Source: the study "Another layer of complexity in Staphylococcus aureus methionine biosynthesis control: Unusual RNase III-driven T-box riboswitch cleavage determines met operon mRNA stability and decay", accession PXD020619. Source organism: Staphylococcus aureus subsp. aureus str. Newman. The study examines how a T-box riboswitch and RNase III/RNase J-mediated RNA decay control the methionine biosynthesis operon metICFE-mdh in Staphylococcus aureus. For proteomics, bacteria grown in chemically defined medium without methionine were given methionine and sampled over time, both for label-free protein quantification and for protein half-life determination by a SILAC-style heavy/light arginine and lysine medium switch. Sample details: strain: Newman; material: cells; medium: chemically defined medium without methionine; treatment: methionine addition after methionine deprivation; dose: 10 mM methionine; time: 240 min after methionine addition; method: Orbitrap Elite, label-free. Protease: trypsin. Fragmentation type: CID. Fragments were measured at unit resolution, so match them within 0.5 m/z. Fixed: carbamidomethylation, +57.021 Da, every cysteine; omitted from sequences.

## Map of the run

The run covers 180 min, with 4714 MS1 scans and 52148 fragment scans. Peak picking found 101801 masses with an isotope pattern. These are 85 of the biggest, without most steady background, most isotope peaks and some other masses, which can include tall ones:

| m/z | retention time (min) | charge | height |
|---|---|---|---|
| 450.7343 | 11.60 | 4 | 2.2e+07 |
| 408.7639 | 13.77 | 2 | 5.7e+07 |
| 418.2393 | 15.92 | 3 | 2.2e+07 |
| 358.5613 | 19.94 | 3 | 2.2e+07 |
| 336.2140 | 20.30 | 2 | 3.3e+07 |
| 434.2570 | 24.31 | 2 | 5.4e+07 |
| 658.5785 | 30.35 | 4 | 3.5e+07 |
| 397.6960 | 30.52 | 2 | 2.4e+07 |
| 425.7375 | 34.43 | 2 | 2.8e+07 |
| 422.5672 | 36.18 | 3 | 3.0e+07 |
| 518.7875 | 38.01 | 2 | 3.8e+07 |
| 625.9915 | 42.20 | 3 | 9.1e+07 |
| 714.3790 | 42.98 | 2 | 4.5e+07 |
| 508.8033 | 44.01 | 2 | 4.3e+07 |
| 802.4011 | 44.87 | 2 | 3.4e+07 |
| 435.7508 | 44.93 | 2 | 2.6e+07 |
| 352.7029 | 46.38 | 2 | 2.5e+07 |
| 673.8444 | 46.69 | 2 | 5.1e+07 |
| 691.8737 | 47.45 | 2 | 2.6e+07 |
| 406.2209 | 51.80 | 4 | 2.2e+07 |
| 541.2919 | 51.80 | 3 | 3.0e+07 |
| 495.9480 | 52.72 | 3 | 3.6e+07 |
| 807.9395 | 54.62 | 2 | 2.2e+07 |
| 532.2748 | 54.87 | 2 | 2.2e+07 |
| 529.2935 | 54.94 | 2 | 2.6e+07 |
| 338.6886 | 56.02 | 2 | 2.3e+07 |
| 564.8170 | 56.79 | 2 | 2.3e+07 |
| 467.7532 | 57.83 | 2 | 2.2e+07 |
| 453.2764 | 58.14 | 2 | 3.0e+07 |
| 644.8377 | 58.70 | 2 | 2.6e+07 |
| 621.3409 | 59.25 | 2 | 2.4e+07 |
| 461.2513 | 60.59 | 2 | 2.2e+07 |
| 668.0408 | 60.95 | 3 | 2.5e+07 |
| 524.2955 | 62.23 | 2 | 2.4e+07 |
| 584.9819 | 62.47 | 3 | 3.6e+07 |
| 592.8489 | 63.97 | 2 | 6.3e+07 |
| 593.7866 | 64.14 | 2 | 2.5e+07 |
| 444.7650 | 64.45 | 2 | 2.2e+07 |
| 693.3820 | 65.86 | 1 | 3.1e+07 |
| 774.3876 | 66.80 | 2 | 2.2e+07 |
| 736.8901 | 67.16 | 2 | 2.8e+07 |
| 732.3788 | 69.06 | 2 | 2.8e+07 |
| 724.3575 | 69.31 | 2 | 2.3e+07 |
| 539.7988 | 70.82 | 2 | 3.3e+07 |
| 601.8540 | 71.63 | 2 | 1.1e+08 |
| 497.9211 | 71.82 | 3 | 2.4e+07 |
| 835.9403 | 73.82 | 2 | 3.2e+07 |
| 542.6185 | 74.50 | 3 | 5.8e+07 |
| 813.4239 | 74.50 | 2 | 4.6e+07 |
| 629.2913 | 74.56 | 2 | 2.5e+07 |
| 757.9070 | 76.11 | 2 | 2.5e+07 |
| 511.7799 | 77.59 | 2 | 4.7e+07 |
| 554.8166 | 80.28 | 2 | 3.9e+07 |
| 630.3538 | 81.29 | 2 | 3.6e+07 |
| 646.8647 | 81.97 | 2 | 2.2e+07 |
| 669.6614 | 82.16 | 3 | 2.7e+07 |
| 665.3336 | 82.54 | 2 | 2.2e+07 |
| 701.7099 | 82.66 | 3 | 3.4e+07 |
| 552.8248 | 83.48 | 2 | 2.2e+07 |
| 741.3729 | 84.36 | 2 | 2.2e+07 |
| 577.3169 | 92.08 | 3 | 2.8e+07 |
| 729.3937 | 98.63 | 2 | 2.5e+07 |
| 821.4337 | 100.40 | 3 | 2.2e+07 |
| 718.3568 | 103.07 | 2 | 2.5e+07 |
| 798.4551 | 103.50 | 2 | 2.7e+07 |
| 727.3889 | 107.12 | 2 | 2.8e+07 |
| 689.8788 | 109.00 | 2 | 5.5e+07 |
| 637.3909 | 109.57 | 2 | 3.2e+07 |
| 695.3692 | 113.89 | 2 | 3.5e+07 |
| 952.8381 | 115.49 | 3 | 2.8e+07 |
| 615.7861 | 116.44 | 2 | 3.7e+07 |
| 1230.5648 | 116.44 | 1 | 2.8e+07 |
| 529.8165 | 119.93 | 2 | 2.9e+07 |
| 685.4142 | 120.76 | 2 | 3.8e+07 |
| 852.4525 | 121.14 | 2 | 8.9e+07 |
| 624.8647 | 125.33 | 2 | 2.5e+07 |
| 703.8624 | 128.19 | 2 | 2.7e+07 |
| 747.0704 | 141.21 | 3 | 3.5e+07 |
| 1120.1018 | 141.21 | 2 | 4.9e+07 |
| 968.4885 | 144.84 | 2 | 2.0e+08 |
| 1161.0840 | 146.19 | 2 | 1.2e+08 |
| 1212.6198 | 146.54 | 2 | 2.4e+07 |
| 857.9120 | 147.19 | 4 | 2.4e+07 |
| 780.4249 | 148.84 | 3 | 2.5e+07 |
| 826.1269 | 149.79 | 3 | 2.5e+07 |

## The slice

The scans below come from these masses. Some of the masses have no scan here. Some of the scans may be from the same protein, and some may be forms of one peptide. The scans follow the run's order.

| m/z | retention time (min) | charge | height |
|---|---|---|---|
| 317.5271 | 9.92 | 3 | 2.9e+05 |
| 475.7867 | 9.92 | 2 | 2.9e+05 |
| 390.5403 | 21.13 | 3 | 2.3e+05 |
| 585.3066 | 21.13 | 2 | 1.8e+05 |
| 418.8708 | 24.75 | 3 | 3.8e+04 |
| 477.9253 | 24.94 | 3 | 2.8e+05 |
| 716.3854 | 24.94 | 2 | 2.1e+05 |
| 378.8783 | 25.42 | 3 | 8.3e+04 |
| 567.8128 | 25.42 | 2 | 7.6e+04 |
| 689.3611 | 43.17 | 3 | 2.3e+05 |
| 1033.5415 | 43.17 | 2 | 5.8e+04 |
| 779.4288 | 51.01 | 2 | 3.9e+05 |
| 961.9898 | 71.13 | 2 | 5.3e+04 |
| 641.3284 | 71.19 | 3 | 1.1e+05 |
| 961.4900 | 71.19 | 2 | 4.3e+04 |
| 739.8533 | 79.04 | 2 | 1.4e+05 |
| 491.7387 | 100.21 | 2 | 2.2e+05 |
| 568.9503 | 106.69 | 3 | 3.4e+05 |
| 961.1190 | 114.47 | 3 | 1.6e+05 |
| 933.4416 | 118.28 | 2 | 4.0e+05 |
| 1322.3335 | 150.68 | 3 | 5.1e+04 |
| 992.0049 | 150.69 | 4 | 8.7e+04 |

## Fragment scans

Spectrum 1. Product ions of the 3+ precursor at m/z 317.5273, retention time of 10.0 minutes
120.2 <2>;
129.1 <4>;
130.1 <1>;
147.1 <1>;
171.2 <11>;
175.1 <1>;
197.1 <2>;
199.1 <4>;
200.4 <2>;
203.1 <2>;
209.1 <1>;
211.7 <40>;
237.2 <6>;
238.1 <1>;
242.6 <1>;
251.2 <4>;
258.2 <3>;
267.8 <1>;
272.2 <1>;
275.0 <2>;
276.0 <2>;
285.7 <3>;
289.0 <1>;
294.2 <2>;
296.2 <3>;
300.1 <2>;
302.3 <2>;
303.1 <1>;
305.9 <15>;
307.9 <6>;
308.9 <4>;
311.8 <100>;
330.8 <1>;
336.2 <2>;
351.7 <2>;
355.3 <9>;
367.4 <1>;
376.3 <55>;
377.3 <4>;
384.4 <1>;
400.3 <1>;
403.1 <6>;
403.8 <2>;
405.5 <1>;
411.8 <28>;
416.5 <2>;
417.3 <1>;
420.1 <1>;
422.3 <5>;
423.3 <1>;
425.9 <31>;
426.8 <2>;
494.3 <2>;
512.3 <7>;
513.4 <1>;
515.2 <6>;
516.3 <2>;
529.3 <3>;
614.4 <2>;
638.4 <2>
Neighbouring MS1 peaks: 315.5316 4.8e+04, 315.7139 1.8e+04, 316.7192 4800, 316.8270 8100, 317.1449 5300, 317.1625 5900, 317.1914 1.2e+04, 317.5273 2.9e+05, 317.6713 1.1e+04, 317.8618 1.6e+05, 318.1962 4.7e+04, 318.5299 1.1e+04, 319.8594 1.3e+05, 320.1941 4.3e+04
Fragment assignments:
422.3	y3 +FKK
211.7	y3^2
355.3	y6^2 +ASE
411.8	y7^2 +L
529.3	b5
129.1	y1-H2O
258.2	y2-NH3
296.2	b3-NH3
512.3	b5-NH3
311.8	p-H2O^3
423.3	y3+i
513.4	b5-NH3+i
Likeliest peptide: KLASEFKK
ID confidence: secure

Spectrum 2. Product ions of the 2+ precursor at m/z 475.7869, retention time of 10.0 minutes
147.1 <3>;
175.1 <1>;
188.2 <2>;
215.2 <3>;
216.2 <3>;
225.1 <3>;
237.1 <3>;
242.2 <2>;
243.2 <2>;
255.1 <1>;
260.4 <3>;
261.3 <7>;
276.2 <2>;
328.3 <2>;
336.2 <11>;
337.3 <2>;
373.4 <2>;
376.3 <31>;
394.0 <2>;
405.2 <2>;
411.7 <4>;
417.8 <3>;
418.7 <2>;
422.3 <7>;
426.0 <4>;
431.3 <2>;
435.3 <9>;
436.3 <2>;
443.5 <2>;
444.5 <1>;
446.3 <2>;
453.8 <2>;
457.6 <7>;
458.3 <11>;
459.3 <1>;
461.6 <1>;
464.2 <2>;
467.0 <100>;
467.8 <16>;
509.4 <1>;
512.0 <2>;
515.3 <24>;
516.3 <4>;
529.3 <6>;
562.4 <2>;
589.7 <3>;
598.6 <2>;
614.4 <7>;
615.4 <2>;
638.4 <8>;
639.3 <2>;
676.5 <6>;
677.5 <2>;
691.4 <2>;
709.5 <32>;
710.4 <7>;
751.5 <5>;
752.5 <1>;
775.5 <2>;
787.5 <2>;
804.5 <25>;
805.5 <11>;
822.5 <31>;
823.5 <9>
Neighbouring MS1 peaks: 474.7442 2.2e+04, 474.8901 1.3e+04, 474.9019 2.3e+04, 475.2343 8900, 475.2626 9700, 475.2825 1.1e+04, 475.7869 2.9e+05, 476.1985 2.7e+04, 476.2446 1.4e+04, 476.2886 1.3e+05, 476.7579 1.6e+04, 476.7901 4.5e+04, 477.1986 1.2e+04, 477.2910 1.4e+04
Fragment assignments:
147.1	y1 +K
422.3	y3 +FK
276.2	y4^2 +E
638.4	y5 +S
709.5	y6 +A
822.5	y7 +L
242.2	b2 +KL
529.3	b5 +ASE
676.5	b6 +F
804.5	b7 +K
225.1	b2-NH3
787.5	b7-NH3
467.0	p-H2O^2
639.3	y5+i
677.5	b6+i
710.4	y6+i
823.5	y7+i
Likeliest peptide: KLASEFKK
ID confidence: secure

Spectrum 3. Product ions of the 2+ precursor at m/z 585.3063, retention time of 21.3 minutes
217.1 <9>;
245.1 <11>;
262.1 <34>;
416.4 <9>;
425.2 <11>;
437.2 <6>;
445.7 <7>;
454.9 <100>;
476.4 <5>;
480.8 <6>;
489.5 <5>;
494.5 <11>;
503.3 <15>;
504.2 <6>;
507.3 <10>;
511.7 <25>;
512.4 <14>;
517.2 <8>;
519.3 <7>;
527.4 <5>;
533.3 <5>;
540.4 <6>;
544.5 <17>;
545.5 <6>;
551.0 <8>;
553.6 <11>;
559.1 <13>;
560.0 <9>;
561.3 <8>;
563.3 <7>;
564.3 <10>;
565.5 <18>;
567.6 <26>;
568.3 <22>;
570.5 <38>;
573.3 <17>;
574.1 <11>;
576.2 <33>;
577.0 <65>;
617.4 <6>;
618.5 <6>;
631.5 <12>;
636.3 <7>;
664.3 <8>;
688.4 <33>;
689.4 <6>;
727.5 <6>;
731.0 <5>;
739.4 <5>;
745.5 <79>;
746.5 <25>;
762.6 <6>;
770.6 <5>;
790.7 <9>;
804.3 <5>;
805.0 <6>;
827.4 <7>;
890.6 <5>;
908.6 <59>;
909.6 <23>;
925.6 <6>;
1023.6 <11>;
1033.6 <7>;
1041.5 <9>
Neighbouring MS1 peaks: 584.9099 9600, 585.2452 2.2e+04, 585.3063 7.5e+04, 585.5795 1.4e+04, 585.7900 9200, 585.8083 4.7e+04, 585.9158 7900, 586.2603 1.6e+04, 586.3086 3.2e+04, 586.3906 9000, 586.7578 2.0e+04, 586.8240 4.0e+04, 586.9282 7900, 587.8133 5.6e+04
Fragment assignments:
416.4	y3 +LRK
544.5	y5 +GA
631.5	y6 +S
688.4	y7 +G
745.5	y8 +G
908.6	y9 +Y
454.9	y9^2
511.7	y10^2 +N
262.1	b2 +FN
425.2	b3 +Y
1023.6	b10
527.4	y5-NH3
727.5	y8-H2O
890.6	y9-H2O
245.1	b2-NH3
576.2	p-H2O^2
545.5	y5+i
689.4	y7+i
746.5	y8+i
909.6	y9+i
Likeliest peptide: FNYGGSGALRK
ID confidence: secure

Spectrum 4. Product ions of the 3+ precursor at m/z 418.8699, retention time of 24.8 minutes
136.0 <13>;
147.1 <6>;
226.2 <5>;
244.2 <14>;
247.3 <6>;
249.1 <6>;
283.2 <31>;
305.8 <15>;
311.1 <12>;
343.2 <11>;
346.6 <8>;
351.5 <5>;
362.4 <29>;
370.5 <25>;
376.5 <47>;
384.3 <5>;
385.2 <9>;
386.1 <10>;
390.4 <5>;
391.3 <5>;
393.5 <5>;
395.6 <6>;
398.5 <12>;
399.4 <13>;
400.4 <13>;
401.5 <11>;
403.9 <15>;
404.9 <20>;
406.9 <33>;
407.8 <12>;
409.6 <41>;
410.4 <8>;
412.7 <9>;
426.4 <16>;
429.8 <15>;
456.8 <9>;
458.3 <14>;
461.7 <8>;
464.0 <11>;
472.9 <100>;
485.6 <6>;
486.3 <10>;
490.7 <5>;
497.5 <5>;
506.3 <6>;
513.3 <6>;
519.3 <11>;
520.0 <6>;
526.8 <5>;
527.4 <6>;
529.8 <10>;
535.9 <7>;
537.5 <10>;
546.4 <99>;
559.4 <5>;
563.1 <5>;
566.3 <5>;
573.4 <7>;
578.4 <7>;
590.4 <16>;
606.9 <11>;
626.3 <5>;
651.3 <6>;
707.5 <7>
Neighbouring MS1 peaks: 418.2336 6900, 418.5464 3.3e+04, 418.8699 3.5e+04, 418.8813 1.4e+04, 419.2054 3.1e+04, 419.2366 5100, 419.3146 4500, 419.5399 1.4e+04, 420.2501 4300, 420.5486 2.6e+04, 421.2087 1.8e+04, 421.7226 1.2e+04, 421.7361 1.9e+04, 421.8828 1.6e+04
Fragment assignments:
147.1	y1 +K
244.2	y2 +P
343.2	y3 +V
458.3	y4 +D
573.4	y5 +D
472.9	y8^2 +KNE
546.4	y9^2 +F
311.1	b2 +YF
399.4	b6^2
456.8	b7^2 +D
506.3	b8^2 +V
283.2	a2
136.0	Y immonium
Likeliest peptide: YFKNEDDVPK
ID confidence: secure

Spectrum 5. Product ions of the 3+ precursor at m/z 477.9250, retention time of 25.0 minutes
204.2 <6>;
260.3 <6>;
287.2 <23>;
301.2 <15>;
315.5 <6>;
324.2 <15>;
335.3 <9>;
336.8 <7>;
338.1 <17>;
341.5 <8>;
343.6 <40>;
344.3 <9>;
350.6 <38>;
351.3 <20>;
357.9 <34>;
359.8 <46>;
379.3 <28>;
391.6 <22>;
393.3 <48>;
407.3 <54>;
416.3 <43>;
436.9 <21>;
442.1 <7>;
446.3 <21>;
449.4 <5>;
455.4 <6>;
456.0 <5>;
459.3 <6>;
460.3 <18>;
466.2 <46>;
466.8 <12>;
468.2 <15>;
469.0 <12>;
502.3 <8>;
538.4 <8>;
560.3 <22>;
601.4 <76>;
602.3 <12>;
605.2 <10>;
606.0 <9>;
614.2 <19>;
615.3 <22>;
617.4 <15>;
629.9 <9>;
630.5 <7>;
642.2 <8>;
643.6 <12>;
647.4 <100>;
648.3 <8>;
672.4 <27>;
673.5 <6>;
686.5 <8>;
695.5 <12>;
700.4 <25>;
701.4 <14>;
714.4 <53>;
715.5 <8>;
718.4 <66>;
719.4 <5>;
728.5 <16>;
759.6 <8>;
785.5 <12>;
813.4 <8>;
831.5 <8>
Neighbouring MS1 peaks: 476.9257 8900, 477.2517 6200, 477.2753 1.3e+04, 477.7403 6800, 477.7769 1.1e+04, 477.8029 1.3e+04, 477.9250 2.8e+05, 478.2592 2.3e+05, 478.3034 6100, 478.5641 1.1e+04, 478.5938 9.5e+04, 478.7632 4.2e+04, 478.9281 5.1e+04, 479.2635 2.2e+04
Fragment assignments:
204.2	y2 +GK
446.3	y4 +NQ
560.3	y5 +N
647.4	y6 +S
324.2	y6^2
718.4	y7 +A
359.8	y7^2
831.5	y8 +I
416.3	y8^2
466.2	y9^2 +V
260.3	b2 +MK
502.3	b4 +EI
601.4	b5 +V
301.2	b5^2
714.4	b6 +I
357.9	b6^2
785.5	b7 +A
393.3	b7^2
436.9	b8^2 +S
643.6	b12^2
700.4	y7-H2O
813.4	y8-H2O
602.3	b5+i
648.3	y6+i
701.4	y7-H2O+i
715.5	b6+i
719.4	y7+i
Likeliest peptide: MKEIVIASNNQGK
ID confidence: secure

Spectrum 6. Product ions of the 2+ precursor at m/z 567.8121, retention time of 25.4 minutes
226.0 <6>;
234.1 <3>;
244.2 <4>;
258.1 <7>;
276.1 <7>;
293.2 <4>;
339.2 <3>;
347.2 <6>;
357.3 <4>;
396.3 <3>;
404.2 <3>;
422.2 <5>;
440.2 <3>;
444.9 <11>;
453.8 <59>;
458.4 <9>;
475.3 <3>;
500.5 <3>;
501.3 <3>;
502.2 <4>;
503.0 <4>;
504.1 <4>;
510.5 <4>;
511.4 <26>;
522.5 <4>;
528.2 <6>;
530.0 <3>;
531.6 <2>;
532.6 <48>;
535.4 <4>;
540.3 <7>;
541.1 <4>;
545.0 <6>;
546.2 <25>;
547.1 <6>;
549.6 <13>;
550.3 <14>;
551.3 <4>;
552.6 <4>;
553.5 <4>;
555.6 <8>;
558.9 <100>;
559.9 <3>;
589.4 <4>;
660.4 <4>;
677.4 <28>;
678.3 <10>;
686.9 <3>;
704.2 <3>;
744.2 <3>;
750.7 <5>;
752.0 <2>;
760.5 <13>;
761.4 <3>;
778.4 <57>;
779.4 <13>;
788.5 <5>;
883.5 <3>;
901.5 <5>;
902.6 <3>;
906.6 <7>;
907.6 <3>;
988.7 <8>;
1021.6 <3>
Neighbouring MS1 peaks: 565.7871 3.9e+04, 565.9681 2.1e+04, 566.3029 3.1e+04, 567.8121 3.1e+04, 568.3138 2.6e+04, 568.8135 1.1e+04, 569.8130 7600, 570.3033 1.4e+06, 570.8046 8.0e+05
Fragment assignments:
234.1	y2 +SK
347.2	y3 +L
475.3	y4 +Q
546.2	y5 +A
677.4	y6 +M
778.4	y7 +T
906.6	y8 +K
453.8	y8^2
1021.6	y9 +D
511.4	y9^2
357.3	b3 +LDK
458.4	b4 +T
589.4	b5 +M
788.5	b7 +AQ
901.5	b8 +L
988.7	b9 +S
528.2	y5-H2O
444.9	y8-H2O^2
440.2	b4-H2O
883.5	b8-H2O
760.5	y7-H2O or a7
558.9	p-H2O^2
547.1	y5+i
678.3	y6+i
779.4	y7+i
902.6	b8+i
907.6	y8+i
Likeliest peptide: LDKTMAQLSK
ID confidence: secure

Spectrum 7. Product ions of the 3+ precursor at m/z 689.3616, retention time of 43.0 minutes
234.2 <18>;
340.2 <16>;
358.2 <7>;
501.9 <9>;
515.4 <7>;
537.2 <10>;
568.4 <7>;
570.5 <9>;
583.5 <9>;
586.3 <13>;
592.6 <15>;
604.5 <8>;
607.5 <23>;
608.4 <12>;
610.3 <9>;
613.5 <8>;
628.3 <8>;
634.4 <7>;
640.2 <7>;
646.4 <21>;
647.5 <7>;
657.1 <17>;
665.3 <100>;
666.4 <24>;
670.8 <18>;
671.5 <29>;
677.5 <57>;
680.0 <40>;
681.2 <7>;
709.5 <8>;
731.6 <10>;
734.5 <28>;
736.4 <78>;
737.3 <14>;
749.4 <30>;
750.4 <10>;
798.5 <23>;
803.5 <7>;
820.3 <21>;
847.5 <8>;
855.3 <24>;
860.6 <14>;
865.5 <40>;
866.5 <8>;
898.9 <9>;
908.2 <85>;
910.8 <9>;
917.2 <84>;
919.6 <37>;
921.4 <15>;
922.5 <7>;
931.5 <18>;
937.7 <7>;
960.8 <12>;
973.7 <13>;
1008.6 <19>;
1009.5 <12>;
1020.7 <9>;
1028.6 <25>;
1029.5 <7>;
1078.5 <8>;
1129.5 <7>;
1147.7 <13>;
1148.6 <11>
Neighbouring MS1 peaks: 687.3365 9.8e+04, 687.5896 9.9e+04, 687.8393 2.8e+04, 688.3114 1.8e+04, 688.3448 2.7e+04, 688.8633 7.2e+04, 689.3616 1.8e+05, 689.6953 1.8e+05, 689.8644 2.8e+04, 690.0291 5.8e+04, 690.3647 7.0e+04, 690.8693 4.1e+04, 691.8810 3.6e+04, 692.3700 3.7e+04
Fragment assignments:
234.2	y2 +SK
537.2	y5 +TSD
665.3	y7 +GA
736.4	y8 +A
865.5	y9 +E
1028.6	y10 +Y
1129.5	y11 +T
670.8	y13^2 +PI
734.5	y14^2 +K
798.5	y15^2 +K
855.3	y16^2 +L
570.5	y16^3
919.6	y17^2 +E
358.2	b3 +EVE
937.7	b8
917.2	b17^2
340.2	b3-H2O
1020.7	b9-H2O
908.2	b17-H2O^2
960.8	b18^2 or y18-NH3^2
666.4	y7+i
737.3	y8+i
866.5	y9+i
1029.5	y10+i
Likeliest peptide: EVELKKPITYEAGATSDSK
ID confidence: secure

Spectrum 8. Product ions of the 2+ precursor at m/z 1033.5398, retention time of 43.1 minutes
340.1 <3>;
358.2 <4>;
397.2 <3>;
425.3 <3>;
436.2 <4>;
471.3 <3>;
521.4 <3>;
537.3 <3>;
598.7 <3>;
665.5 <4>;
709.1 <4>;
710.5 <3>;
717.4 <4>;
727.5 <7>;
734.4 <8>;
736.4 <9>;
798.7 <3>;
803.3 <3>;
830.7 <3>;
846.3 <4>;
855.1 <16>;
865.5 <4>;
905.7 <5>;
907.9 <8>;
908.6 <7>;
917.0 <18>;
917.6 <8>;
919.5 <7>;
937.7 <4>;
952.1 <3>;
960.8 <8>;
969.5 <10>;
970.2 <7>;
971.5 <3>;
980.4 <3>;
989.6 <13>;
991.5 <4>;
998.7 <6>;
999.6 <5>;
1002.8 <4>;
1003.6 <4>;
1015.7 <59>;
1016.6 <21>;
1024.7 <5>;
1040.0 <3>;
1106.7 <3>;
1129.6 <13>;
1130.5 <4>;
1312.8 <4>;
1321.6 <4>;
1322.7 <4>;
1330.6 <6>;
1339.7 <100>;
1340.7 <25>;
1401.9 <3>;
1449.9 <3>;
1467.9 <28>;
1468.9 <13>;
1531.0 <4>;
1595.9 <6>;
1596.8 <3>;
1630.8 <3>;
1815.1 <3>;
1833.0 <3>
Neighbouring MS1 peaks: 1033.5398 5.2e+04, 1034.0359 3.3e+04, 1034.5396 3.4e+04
Same neutral mass as scan 7, at another charge and at about the same time. Shared peaks include scan 7's y5, y7, y8, y9, y11, y14^2, y15^2 and y16^2.
Fragment assignments:
436.2	y4
537.3	y5 +T
665.5	y7 +GA
736.4	y8 +A
865.5	y9 +E
1129.6	y11 +TY
1339.7	y13 +PI
1467.9	y14 +K
734.4	y14^2
1595.9	y15 +K
798.7	y15^2
855.1	y16^2 +L
969.5	y18^2 +VE
358.2	b3 +EVE
471.3	b4 +L
727.5	b6 +KK
937.7	b8 +PI
1401.9	b12
1630.8	b15 +GAT
1833.0	b17 +SD
917.0	b17^2
1321.6	y13-H2O
1449.9	y14-H2O
340.1	b3-H2O
710.5	b6-NH3
1312.8	b11-H2O
1815.1	b17-H2O
1024.7	p-H2O^2
1130.5	y11+i
1340.7	y13+i
1468.9	y14+i
1596.8	y15+i
Likeliest peptide: EVELKKPITYEAGATSDSK
ID confidence: secure

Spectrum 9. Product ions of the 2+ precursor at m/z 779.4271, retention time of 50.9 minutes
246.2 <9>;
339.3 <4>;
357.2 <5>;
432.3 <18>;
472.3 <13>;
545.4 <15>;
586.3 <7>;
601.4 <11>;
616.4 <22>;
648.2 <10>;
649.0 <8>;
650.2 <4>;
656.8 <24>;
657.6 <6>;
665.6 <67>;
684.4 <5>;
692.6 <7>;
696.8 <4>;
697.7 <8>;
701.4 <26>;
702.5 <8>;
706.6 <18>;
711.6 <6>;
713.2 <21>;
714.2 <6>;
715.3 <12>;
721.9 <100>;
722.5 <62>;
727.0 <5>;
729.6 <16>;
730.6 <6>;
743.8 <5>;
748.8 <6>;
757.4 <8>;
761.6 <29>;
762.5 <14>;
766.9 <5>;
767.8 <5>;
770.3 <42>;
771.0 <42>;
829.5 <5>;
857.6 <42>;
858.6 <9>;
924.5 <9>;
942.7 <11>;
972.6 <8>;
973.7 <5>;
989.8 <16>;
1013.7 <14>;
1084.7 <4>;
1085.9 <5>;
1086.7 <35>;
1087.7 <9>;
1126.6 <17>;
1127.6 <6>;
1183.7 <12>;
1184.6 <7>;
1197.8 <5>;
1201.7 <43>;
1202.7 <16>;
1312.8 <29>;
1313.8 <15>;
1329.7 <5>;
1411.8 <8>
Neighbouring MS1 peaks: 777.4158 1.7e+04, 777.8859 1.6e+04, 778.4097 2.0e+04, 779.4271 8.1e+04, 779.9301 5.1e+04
Fragment assignments:
246.2	y2 +VK
432.3	y4 +GE
545.4	y5 +L
616.4	y6 +A
729.6	y7 +L
857.6	y8 +K
972.6	y9 +D
1086.7	y10 +N
1201.7	y11 +D
601.4	y11^2
1329.7	y12 +K
665.6	y12^2
721.9	y13^2 +L
472.3	b4
586.3	b5 +N
701.4	b6 +D
829.5	b7 +K
942.7	b8 +L
1013.7	b9 +A
1126.6	b10 +L
1183.7	b11 +G
1312.8	b12 +E
1411.8	b13 +V
706.6	b13^2
711.6	y7-H2O
339.3	b3-H2O
684.4	b6-NH3
924.5	b8-H2O
770.3	p-H2O^2
702.5	b6+i
730.6	y7+i
858.6	y8+i
973.7	y9+i
1087.7	y10+i
1127.6	b10+i
1202.7	y11+i
1313.8	b12+i
Likeliest peptide: DLKDNDKLALGEVK
ID confidence: uncertain
Next best: DLKDNDKIALGEVK (uncertain)

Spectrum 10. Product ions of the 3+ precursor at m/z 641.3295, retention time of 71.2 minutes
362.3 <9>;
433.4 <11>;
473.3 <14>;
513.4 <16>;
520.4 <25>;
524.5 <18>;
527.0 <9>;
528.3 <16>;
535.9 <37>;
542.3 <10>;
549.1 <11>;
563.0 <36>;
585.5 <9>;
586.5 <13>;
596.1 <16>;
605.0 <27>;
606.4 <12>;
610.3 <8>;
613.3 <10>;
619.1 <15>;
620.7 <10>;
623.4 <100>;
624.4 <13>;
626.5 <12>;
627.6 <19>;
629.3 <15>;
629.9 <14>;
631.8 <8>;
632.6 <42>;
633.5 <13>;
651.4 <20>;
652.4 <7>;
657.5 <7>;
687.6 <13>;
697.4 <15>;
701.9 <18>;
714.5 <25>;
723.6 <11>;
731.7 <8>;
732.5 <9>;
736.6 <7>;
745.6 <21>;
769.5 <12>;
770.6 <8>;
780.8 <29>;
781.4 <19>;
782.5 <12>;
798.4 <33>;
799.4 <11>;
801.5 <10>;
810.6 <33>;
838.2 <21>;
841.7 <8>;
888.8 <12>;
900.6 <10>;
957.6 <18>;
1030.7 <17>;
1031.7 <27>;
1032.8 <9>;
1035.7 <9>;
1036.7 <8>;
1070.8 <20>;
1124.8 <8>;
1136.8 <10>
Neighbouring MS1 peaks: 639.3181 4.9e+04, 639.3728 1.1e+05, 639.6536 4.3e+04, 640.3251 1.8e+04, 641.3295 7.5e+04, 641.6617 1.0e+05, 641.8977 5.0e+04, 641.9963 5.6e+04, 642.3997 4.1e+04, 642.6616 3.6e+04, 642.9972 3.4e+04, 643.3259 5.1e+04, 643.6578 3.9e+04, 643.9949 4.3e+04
Fragment assignments:
362.3	y3 +NTK
433.4	y4 +A
520.4	y5 +S
651.4	y6 +M
798.4	y7 +F
605.0	y11^2
586.5	b5
714.5	b7 +GA
513.4	b10^2 +PVD
1124.8	b11 +V
563.0	b11^2
701.9	b13^2 +FM
745.6	b14^2 +S
838.2	b16^2 +AN
736.6	b14-H2O^2
652.4	y6+i
799.4	y7+i
Likeliest peptide: KQIESGAPVDVFMSANTK
ID confidence: secure

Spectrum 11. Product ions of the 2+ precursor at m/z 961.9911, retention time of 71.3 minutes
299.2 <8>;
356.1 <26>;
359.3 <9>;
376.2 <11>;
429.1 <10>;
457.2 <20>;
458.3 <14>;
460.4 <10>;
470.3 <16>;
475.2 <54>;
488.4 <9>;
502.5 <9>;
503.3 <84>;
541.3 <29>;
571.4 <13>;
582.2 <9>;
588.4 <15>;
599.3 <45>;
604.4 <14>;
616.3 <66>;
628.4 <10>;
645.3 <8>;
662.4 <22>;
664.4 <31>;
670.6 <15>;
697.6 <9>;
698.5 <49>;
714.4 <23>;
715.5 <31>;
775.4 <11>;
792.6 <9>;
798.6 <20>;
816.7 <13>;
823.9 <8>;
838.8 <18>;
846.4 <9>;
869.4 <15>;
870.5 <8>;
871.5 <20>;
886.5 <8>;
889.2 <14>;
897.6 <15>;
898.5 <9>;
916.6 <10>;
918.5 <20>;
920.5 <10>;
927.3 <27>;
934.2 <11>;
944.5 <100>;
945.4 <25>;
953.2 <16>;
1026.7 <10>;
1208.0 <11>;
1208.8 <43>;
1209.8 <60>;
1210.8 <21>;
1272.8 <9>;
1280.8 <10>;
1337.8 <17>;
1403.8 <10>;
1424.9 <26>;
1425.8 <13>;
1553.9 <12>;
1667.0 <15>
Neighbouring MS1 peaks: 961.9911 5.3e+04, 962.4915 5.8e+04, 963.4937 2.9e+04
Fragment assignments: no assignments
Likeliest peptide: unknown

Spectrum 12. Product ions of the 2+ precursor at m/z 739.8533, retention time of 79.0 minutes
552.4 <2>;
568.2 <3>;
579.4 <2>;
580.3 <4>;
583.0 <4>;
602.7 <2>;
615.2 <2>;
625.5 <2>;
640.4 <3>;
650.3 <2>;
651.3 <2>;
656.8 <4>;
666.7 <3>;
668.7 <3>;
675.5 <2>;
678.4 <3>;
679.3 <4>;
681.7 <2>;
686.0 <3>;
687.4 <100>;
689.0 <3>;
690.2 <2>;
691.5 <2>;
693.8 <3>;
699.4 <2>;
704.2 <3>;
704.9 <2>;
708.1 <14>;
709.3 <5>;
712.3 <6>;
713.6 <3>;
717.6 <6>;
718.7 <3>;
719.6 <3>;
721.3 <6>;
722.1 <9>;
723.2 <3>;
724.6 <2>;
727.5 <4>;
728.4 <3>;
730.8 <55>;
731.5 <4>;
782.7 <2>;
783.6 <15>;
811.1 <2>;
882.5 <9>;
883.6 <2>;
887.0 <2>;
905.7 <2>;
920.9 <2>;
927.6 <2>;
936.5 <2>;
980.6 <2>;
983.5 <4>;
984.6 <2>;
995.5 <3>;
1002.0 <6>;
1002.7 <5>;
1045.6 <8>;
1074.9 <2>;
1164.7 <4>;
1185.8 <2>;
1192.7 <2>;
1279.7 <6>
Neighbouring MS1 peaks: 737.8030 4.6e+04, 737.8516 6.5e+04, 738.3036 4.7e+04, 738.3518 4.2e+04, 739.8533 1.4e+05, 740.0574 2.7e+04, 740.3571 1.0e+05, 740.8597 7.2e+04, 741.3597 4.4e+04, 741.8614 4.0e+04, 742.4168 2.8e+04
Fragment assignments:
552.4	y4
712.3	y5 +C
783.6	y6 +A
882.5	y7 +V
1045.6	y8 +Y
1192.7	y9 +F
1279.7	y10 +S
580.3	b5-NH3
678.4	b6-H2O
679.3	b6-NH3
730.8	p-H2O^2
883.6	y7+i
Likeliest peptide: QASFYVACELYK
ID confidence: secure

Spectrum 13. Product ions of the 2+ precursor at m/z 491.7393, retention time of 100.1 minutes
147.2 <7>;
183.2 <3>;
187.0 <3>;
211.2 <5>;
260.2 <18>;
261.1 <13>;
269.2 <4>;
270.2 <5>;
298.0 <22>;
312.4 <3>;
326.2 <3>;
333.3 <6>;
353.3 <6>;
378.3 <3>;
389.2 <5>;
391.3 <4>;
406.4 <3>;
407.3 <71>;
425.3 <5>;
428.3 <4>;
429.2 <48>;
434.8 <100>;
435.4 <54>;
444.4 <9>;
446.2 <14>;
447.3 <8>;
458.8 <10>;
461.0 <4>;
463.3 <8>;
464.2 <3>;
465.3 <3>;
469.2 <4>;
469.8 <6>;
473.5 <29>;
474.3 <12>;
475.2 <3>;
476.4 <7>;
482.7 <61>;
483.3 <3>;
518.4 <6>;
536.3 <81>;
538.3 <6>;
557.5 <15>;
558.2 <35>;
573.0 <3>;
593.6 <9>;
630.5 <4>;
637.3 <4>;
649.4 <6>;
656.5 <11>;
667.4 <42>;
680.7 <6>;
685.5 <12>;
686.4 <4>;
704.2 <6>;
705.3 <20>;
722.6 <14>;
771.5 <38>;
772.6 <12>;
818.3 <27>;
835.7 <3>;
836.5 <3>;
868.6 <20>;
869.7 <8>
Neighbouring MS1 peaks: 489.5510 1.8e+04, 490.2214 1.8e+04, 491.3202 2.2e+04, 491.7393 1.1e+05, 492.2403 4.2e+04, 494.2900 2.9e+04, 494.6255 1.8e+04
Fragment assignments:
147.2	y1 +K
260.2	y2 +L
407.3	y3 +F
536.3	y4 +E
667.4	y5 +M
389.2	y3-H2O
518.4	y4-H2O
649.4	y5-H2O
298.0	b2-H2O
429.2	b3-H2O
558.2	b4-H2O
705.3	b5-H2O
818.3	b6-H2O
482.7	p-H2O^2
Likeliest peptide: EWMEFLK
ID confidence: probable

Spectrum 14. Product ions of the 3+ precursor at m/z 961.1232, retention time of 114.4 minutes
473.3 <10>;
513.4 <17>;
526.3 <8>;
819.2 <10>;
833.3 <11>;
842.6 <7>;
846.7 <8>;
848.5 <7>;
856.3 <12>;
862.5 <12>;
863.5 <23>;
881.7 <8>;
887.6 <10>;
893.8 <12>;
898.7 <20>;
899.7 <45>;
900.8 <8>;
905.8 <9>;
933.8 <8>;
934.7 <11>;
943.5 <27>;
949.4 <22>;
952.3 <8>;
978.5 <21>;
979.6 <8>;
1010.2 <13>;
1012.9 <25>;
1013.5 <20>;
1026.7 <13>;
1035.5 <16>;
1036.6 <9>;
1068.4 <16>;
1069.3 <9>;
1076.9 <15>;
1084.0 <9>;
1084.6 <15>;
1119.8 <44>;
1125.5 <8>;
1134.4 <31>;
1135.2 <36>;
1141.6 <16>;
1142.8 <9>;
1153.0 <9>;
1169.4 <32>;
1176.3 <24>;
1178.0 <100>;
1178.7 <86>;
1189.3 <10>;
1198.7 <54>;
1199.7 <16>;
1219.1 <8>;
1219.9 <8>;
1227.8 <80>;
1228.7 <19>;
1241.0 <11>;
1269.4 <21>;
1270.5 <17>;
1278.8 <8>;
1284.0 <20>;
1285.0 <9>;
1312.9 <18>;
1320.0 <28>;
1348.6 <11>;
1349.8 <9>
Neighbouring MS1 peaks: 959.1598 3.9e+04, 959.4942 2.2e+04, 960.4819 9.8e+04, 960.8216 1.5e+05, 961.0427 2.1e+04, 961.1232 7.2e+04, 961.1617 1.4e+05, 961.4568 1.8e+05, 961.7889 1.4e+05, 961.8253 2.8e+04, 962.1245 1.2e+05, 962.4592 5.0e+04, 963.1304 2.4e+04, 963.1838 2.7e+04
Fragment assignments:
863.5	y7
978.5	y8 +D
1141.6	y9 +Y
1198.7	y10 +G
1026.7	y18^2
1084.0	y19^2 +D
1119.8	y20^2 +A
1176.3	y21^2 +I
1241.0	y22^2 +E
1269.4	y23^2 +G
1312.9	y24^2 +S
887.6	b10
1178.7	b12 +KY
842.6	b17^2
1010.2	b20^2 +GYD
1320.0	b25^2
943.5	b19-H2O^2
979.6	y8+i
1142.8	y9+i
1199.7	y10+i
Likeliest peptide: GTVSGEIADGKYGEN(+0.98)GFGYDPIFYVPK
ID confidence: probable

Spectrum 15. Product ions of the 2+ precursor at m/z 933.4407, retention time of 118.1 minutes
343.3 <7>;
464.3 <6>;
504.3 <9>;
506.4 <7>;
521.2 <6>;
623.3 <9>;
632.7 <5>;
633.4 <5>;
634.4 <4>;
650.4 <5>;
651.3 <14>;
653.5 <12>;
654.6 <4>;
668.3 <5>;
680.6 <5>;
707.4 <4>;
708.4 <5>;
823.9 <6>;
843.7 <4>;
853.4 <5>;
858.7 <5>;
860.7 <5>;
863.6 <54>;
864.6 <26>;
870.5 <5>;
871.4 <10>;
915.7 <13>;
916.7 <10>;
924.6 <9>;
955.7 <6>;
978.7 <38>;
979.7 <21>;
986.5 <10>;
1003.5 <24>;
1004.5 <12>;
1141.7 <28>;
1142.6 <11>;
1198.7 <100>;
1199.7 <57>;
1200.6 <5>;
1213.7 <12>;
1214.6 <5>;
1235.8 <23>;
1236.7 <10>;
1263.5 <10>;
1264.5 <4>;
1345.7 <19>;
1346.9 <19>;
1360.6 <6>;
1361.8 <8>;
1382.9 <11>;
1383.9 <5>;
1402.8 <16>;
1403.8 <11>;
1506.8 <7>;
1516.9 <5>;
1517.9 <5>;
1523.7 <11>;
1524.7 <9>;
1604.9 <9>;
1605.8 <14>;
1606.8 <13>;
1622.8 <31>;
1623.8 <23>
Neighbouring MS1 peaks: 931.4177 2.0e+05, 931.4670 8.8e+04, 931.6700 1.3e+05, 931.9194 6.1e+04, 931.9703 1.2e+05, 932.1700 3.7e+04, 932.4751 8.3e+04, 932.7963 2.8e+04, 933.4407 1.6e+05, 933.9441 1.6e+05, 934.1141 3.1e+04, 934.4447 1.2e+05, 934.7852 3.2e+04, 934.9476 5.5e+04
Against scan 14, this peptide measures about 1015.48 Da lighter. Shared peaks include that scan's y7, y8, y9 and y10.
Fragment assignments:
343.3	y3 +VPK
506.4	y4 +Y
653.5	y5 +F
863.6	y7 +PI
978.7	y8 +D
1141.7	y9 +Y
1198.7	y10 +G
1345.7	y11 +F
1402.8	y12 +G
1516.9	y13 +N
464.3	b4
521.2	b5 +G
668.3	b6 +F
1003.5	b9 +GYD
1213.7	b11 +PI
1360.6	b12 +F
1523.7	b13 +Y
1622.8	b14 +V
504.3	b5-NH3
650.4	b6-H2O
651.3	b6-NH3
707.4	b7-H2O
708.4	b7-NH3
870.5	b8-H2O
871.4	b8-NH3
986.5	b9-NH3
1506.8	b13-NH3
1605.8	b14-NH3
924.6	p-H2O^2
654.6	y5+i
864.6	y7+i
979.7	y8+i
1004.5	b9+i
1142.6	y9+i
1199.7	y10+i
1214.6	b11+i
1346.9	y11+i
1403.8	y12+i
1517.9	y13+i
1524.7	b13+i
1606.8	b14-NH3+i
1623.8	b14+i
Likeliest peptide: YGENGFGYDPIFYVPK
ID confidence: secure

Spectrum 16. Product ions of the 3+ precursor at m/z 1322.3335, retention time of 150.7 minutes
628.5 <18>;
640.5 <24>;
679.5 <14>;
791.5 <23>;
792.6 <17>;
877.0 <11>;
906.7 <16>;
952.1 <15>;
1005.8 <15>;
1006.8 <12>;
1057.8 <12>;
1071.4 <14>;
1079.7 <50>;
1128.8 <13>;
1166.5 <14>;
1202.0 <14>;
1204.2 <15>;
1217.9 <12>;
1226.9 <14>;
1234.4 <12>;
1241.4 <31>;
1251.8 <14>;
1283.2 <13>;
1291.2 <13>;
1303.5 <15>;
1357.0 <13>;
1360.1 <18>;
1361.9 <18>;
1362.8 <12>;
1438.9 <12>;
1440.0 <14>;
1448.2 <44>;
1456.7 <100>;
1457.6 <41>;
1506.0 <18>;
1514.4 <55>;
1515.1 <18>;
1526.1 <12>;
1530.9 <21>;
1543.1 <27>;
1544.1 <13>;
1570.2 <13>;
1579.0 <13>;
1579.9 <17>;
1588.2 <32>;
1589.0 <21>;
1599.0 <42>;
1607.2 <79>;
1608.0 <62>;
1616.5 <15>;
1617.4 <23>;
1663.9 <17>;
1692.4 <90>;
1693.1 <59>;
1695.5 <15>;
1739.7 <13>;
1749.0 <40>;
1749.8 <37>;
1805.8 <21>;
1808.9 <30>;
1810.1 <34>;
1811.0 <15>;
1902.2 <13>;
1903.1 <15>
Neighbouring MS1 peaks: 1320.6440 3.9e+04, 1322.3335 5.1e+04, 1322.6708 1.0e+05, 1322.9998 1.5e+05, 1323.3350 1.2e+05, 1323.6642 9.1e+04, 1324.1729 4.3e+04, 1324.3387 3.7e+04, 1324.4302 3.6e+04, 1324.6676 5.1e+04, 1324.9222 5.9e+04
Fragment assignments: no assignments
Likeliest peptide: no peptide assigned

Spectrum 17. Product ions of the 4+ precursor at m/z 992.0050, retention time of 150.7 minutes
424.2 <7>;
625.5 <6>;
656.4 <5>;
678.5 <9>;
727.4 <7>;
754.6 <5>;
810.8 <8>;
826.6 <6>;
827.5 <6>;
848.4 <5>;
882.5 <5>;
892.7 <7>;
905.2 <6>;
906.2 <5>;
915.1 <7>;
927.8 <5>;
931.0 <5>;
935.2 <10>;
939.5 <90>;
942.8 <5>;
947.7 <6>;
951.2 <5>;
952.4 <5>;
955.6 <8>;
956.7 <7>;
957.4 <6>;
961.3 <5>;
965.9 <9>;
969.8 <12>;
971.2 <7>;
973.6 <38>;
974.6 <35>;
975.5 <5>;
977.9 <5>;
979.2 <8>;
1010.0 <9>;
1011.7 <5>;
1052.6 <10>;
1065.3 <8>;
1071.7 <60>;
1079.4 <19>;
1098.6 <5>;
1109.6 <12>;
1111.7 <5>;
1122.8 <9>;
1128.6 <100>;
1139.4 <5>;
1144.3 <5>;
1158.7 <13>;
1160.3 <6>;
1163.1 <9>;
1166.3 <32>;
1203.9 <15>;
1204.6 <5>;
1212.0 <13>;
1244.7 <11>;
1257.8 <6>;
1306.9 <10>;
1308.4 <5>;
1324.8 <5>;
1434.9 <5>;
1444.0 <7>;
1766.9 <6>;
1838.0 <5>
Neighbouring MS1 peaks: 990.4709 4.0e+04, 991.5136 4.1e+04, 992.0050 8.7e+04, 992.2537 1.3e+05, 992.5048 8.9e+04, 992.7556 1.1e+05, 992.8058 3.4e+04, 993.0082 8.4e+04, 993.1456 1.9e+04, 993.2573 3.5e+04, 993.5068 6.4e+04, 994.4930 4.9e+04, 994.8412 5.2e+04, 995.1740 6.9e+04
Fragment assignments:
678.5	y6
1079.4	y20^2
952.4	y26^3
1010.0	y28^3 +N(+0.98)G
1052.6	y29^3 +E
1071.7	y30^3 +G
1109.6	y31^3 +I
1128.6	y32^3 +G
1166.3	y33^3 +L
939.5	b9
1111.7	b11 +N(+0.98)G
905.2	b17^2
1212.0	b23^2
1203.9	y34^3 or b23-NH3^2
Likeliest peptide: DIQILGIGEN(+0.98)GHIGFNEPGTPFDSVTHIVDLTESTIK
ID confidence: outside chance
Next best: DIQILGIGENGHIGFNEPGTPFDSVTHIVDLTESTIK with an M+1 precursor (outside chance)

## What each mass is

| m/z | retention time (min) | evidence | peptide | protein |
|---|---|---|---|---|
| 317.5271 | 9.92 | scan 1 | KLASEFKK | modA |
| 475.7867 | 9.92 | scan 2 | KLASEFKK | modA |
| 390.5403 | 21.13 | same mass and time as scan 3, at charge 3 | FNYGGSGALRK | modA |
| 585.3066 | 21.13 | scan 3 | FNYGGSGALRK | modA |
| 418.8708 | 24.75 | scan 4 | YFKNEDDVPK | nagB |
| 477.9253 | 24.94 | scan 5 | MKEIVIASNNQGK | SAV1152 |
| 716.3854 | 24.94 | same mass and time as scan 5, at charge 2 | MKEIVIASNNQGK | SAV1152 |
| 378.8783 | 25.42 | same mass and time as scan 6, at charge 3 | LDKTMAQLSK | SAV1152 |
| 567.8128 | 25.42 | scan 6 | LDKTMAQLSK | SAV1152 |
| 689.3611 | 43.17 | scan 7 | EVELKKPITYEAGATSDSK | modA |
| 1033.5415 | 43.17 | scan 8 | EVELKKPITYEAGATSDSK | modA |
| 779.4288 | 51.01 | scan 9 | DLKDNDKLALGEVK (I or L uncertain) | modA |
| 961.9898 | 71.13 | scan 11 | not assigned | - |
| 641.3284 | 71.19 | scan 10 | KQIESGAPVDVFMSANTK | modA |
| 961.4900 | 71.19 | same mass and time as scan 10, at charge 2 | KQIESGAPVDVFMSANTK | modA |
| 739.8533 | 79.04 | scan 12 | QASFYVACELYK | nagB |
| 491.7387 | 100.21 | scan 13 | EWMEFLK | modA |
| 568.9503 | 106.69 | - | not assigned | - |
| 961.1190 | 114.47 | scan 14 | GTVSGEIADGKYGEN(+0.98)GFGYDPIFYVPK | SAV1152 |
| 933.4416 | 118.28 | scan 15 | YGENGFGYDPIFYVPK | SAV1152 |
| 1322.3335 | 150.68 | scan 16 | not assigned | - |
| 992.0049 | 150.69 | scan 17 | DIQILGIGEN(+0.98)GHIGFNEPGTPFDSVTHIVDLTESTIK (only a guess) | nagB, if the peptide is right |

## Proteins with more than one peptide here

- Scans 1, 2, 3, 7, 8, 9, 10 and 13: 6 peptides of Molybdenum ABC transporter, periplasmic molybdate-binding protein (modA, A0A0H3K9Z9). These scans cover residues 56-63, 72-99, 136-149, 217-235 and 239-245 of its 260 residues.
- Scans 4 and 12: 2 peptides of Glucosamine-6-phosphate deaminase (nagB, A6QEM2). These scans cover residues 11-22 and 169-178 of its 252 residues. Scan 17 may belong here too.
- Scans 5, 6, 14 and 15: 4 peptides of dITP/XTP pyrophosphatase (SAV1152, P64309). These scans cover residues 1-13 and 133-169 of its 195 residues.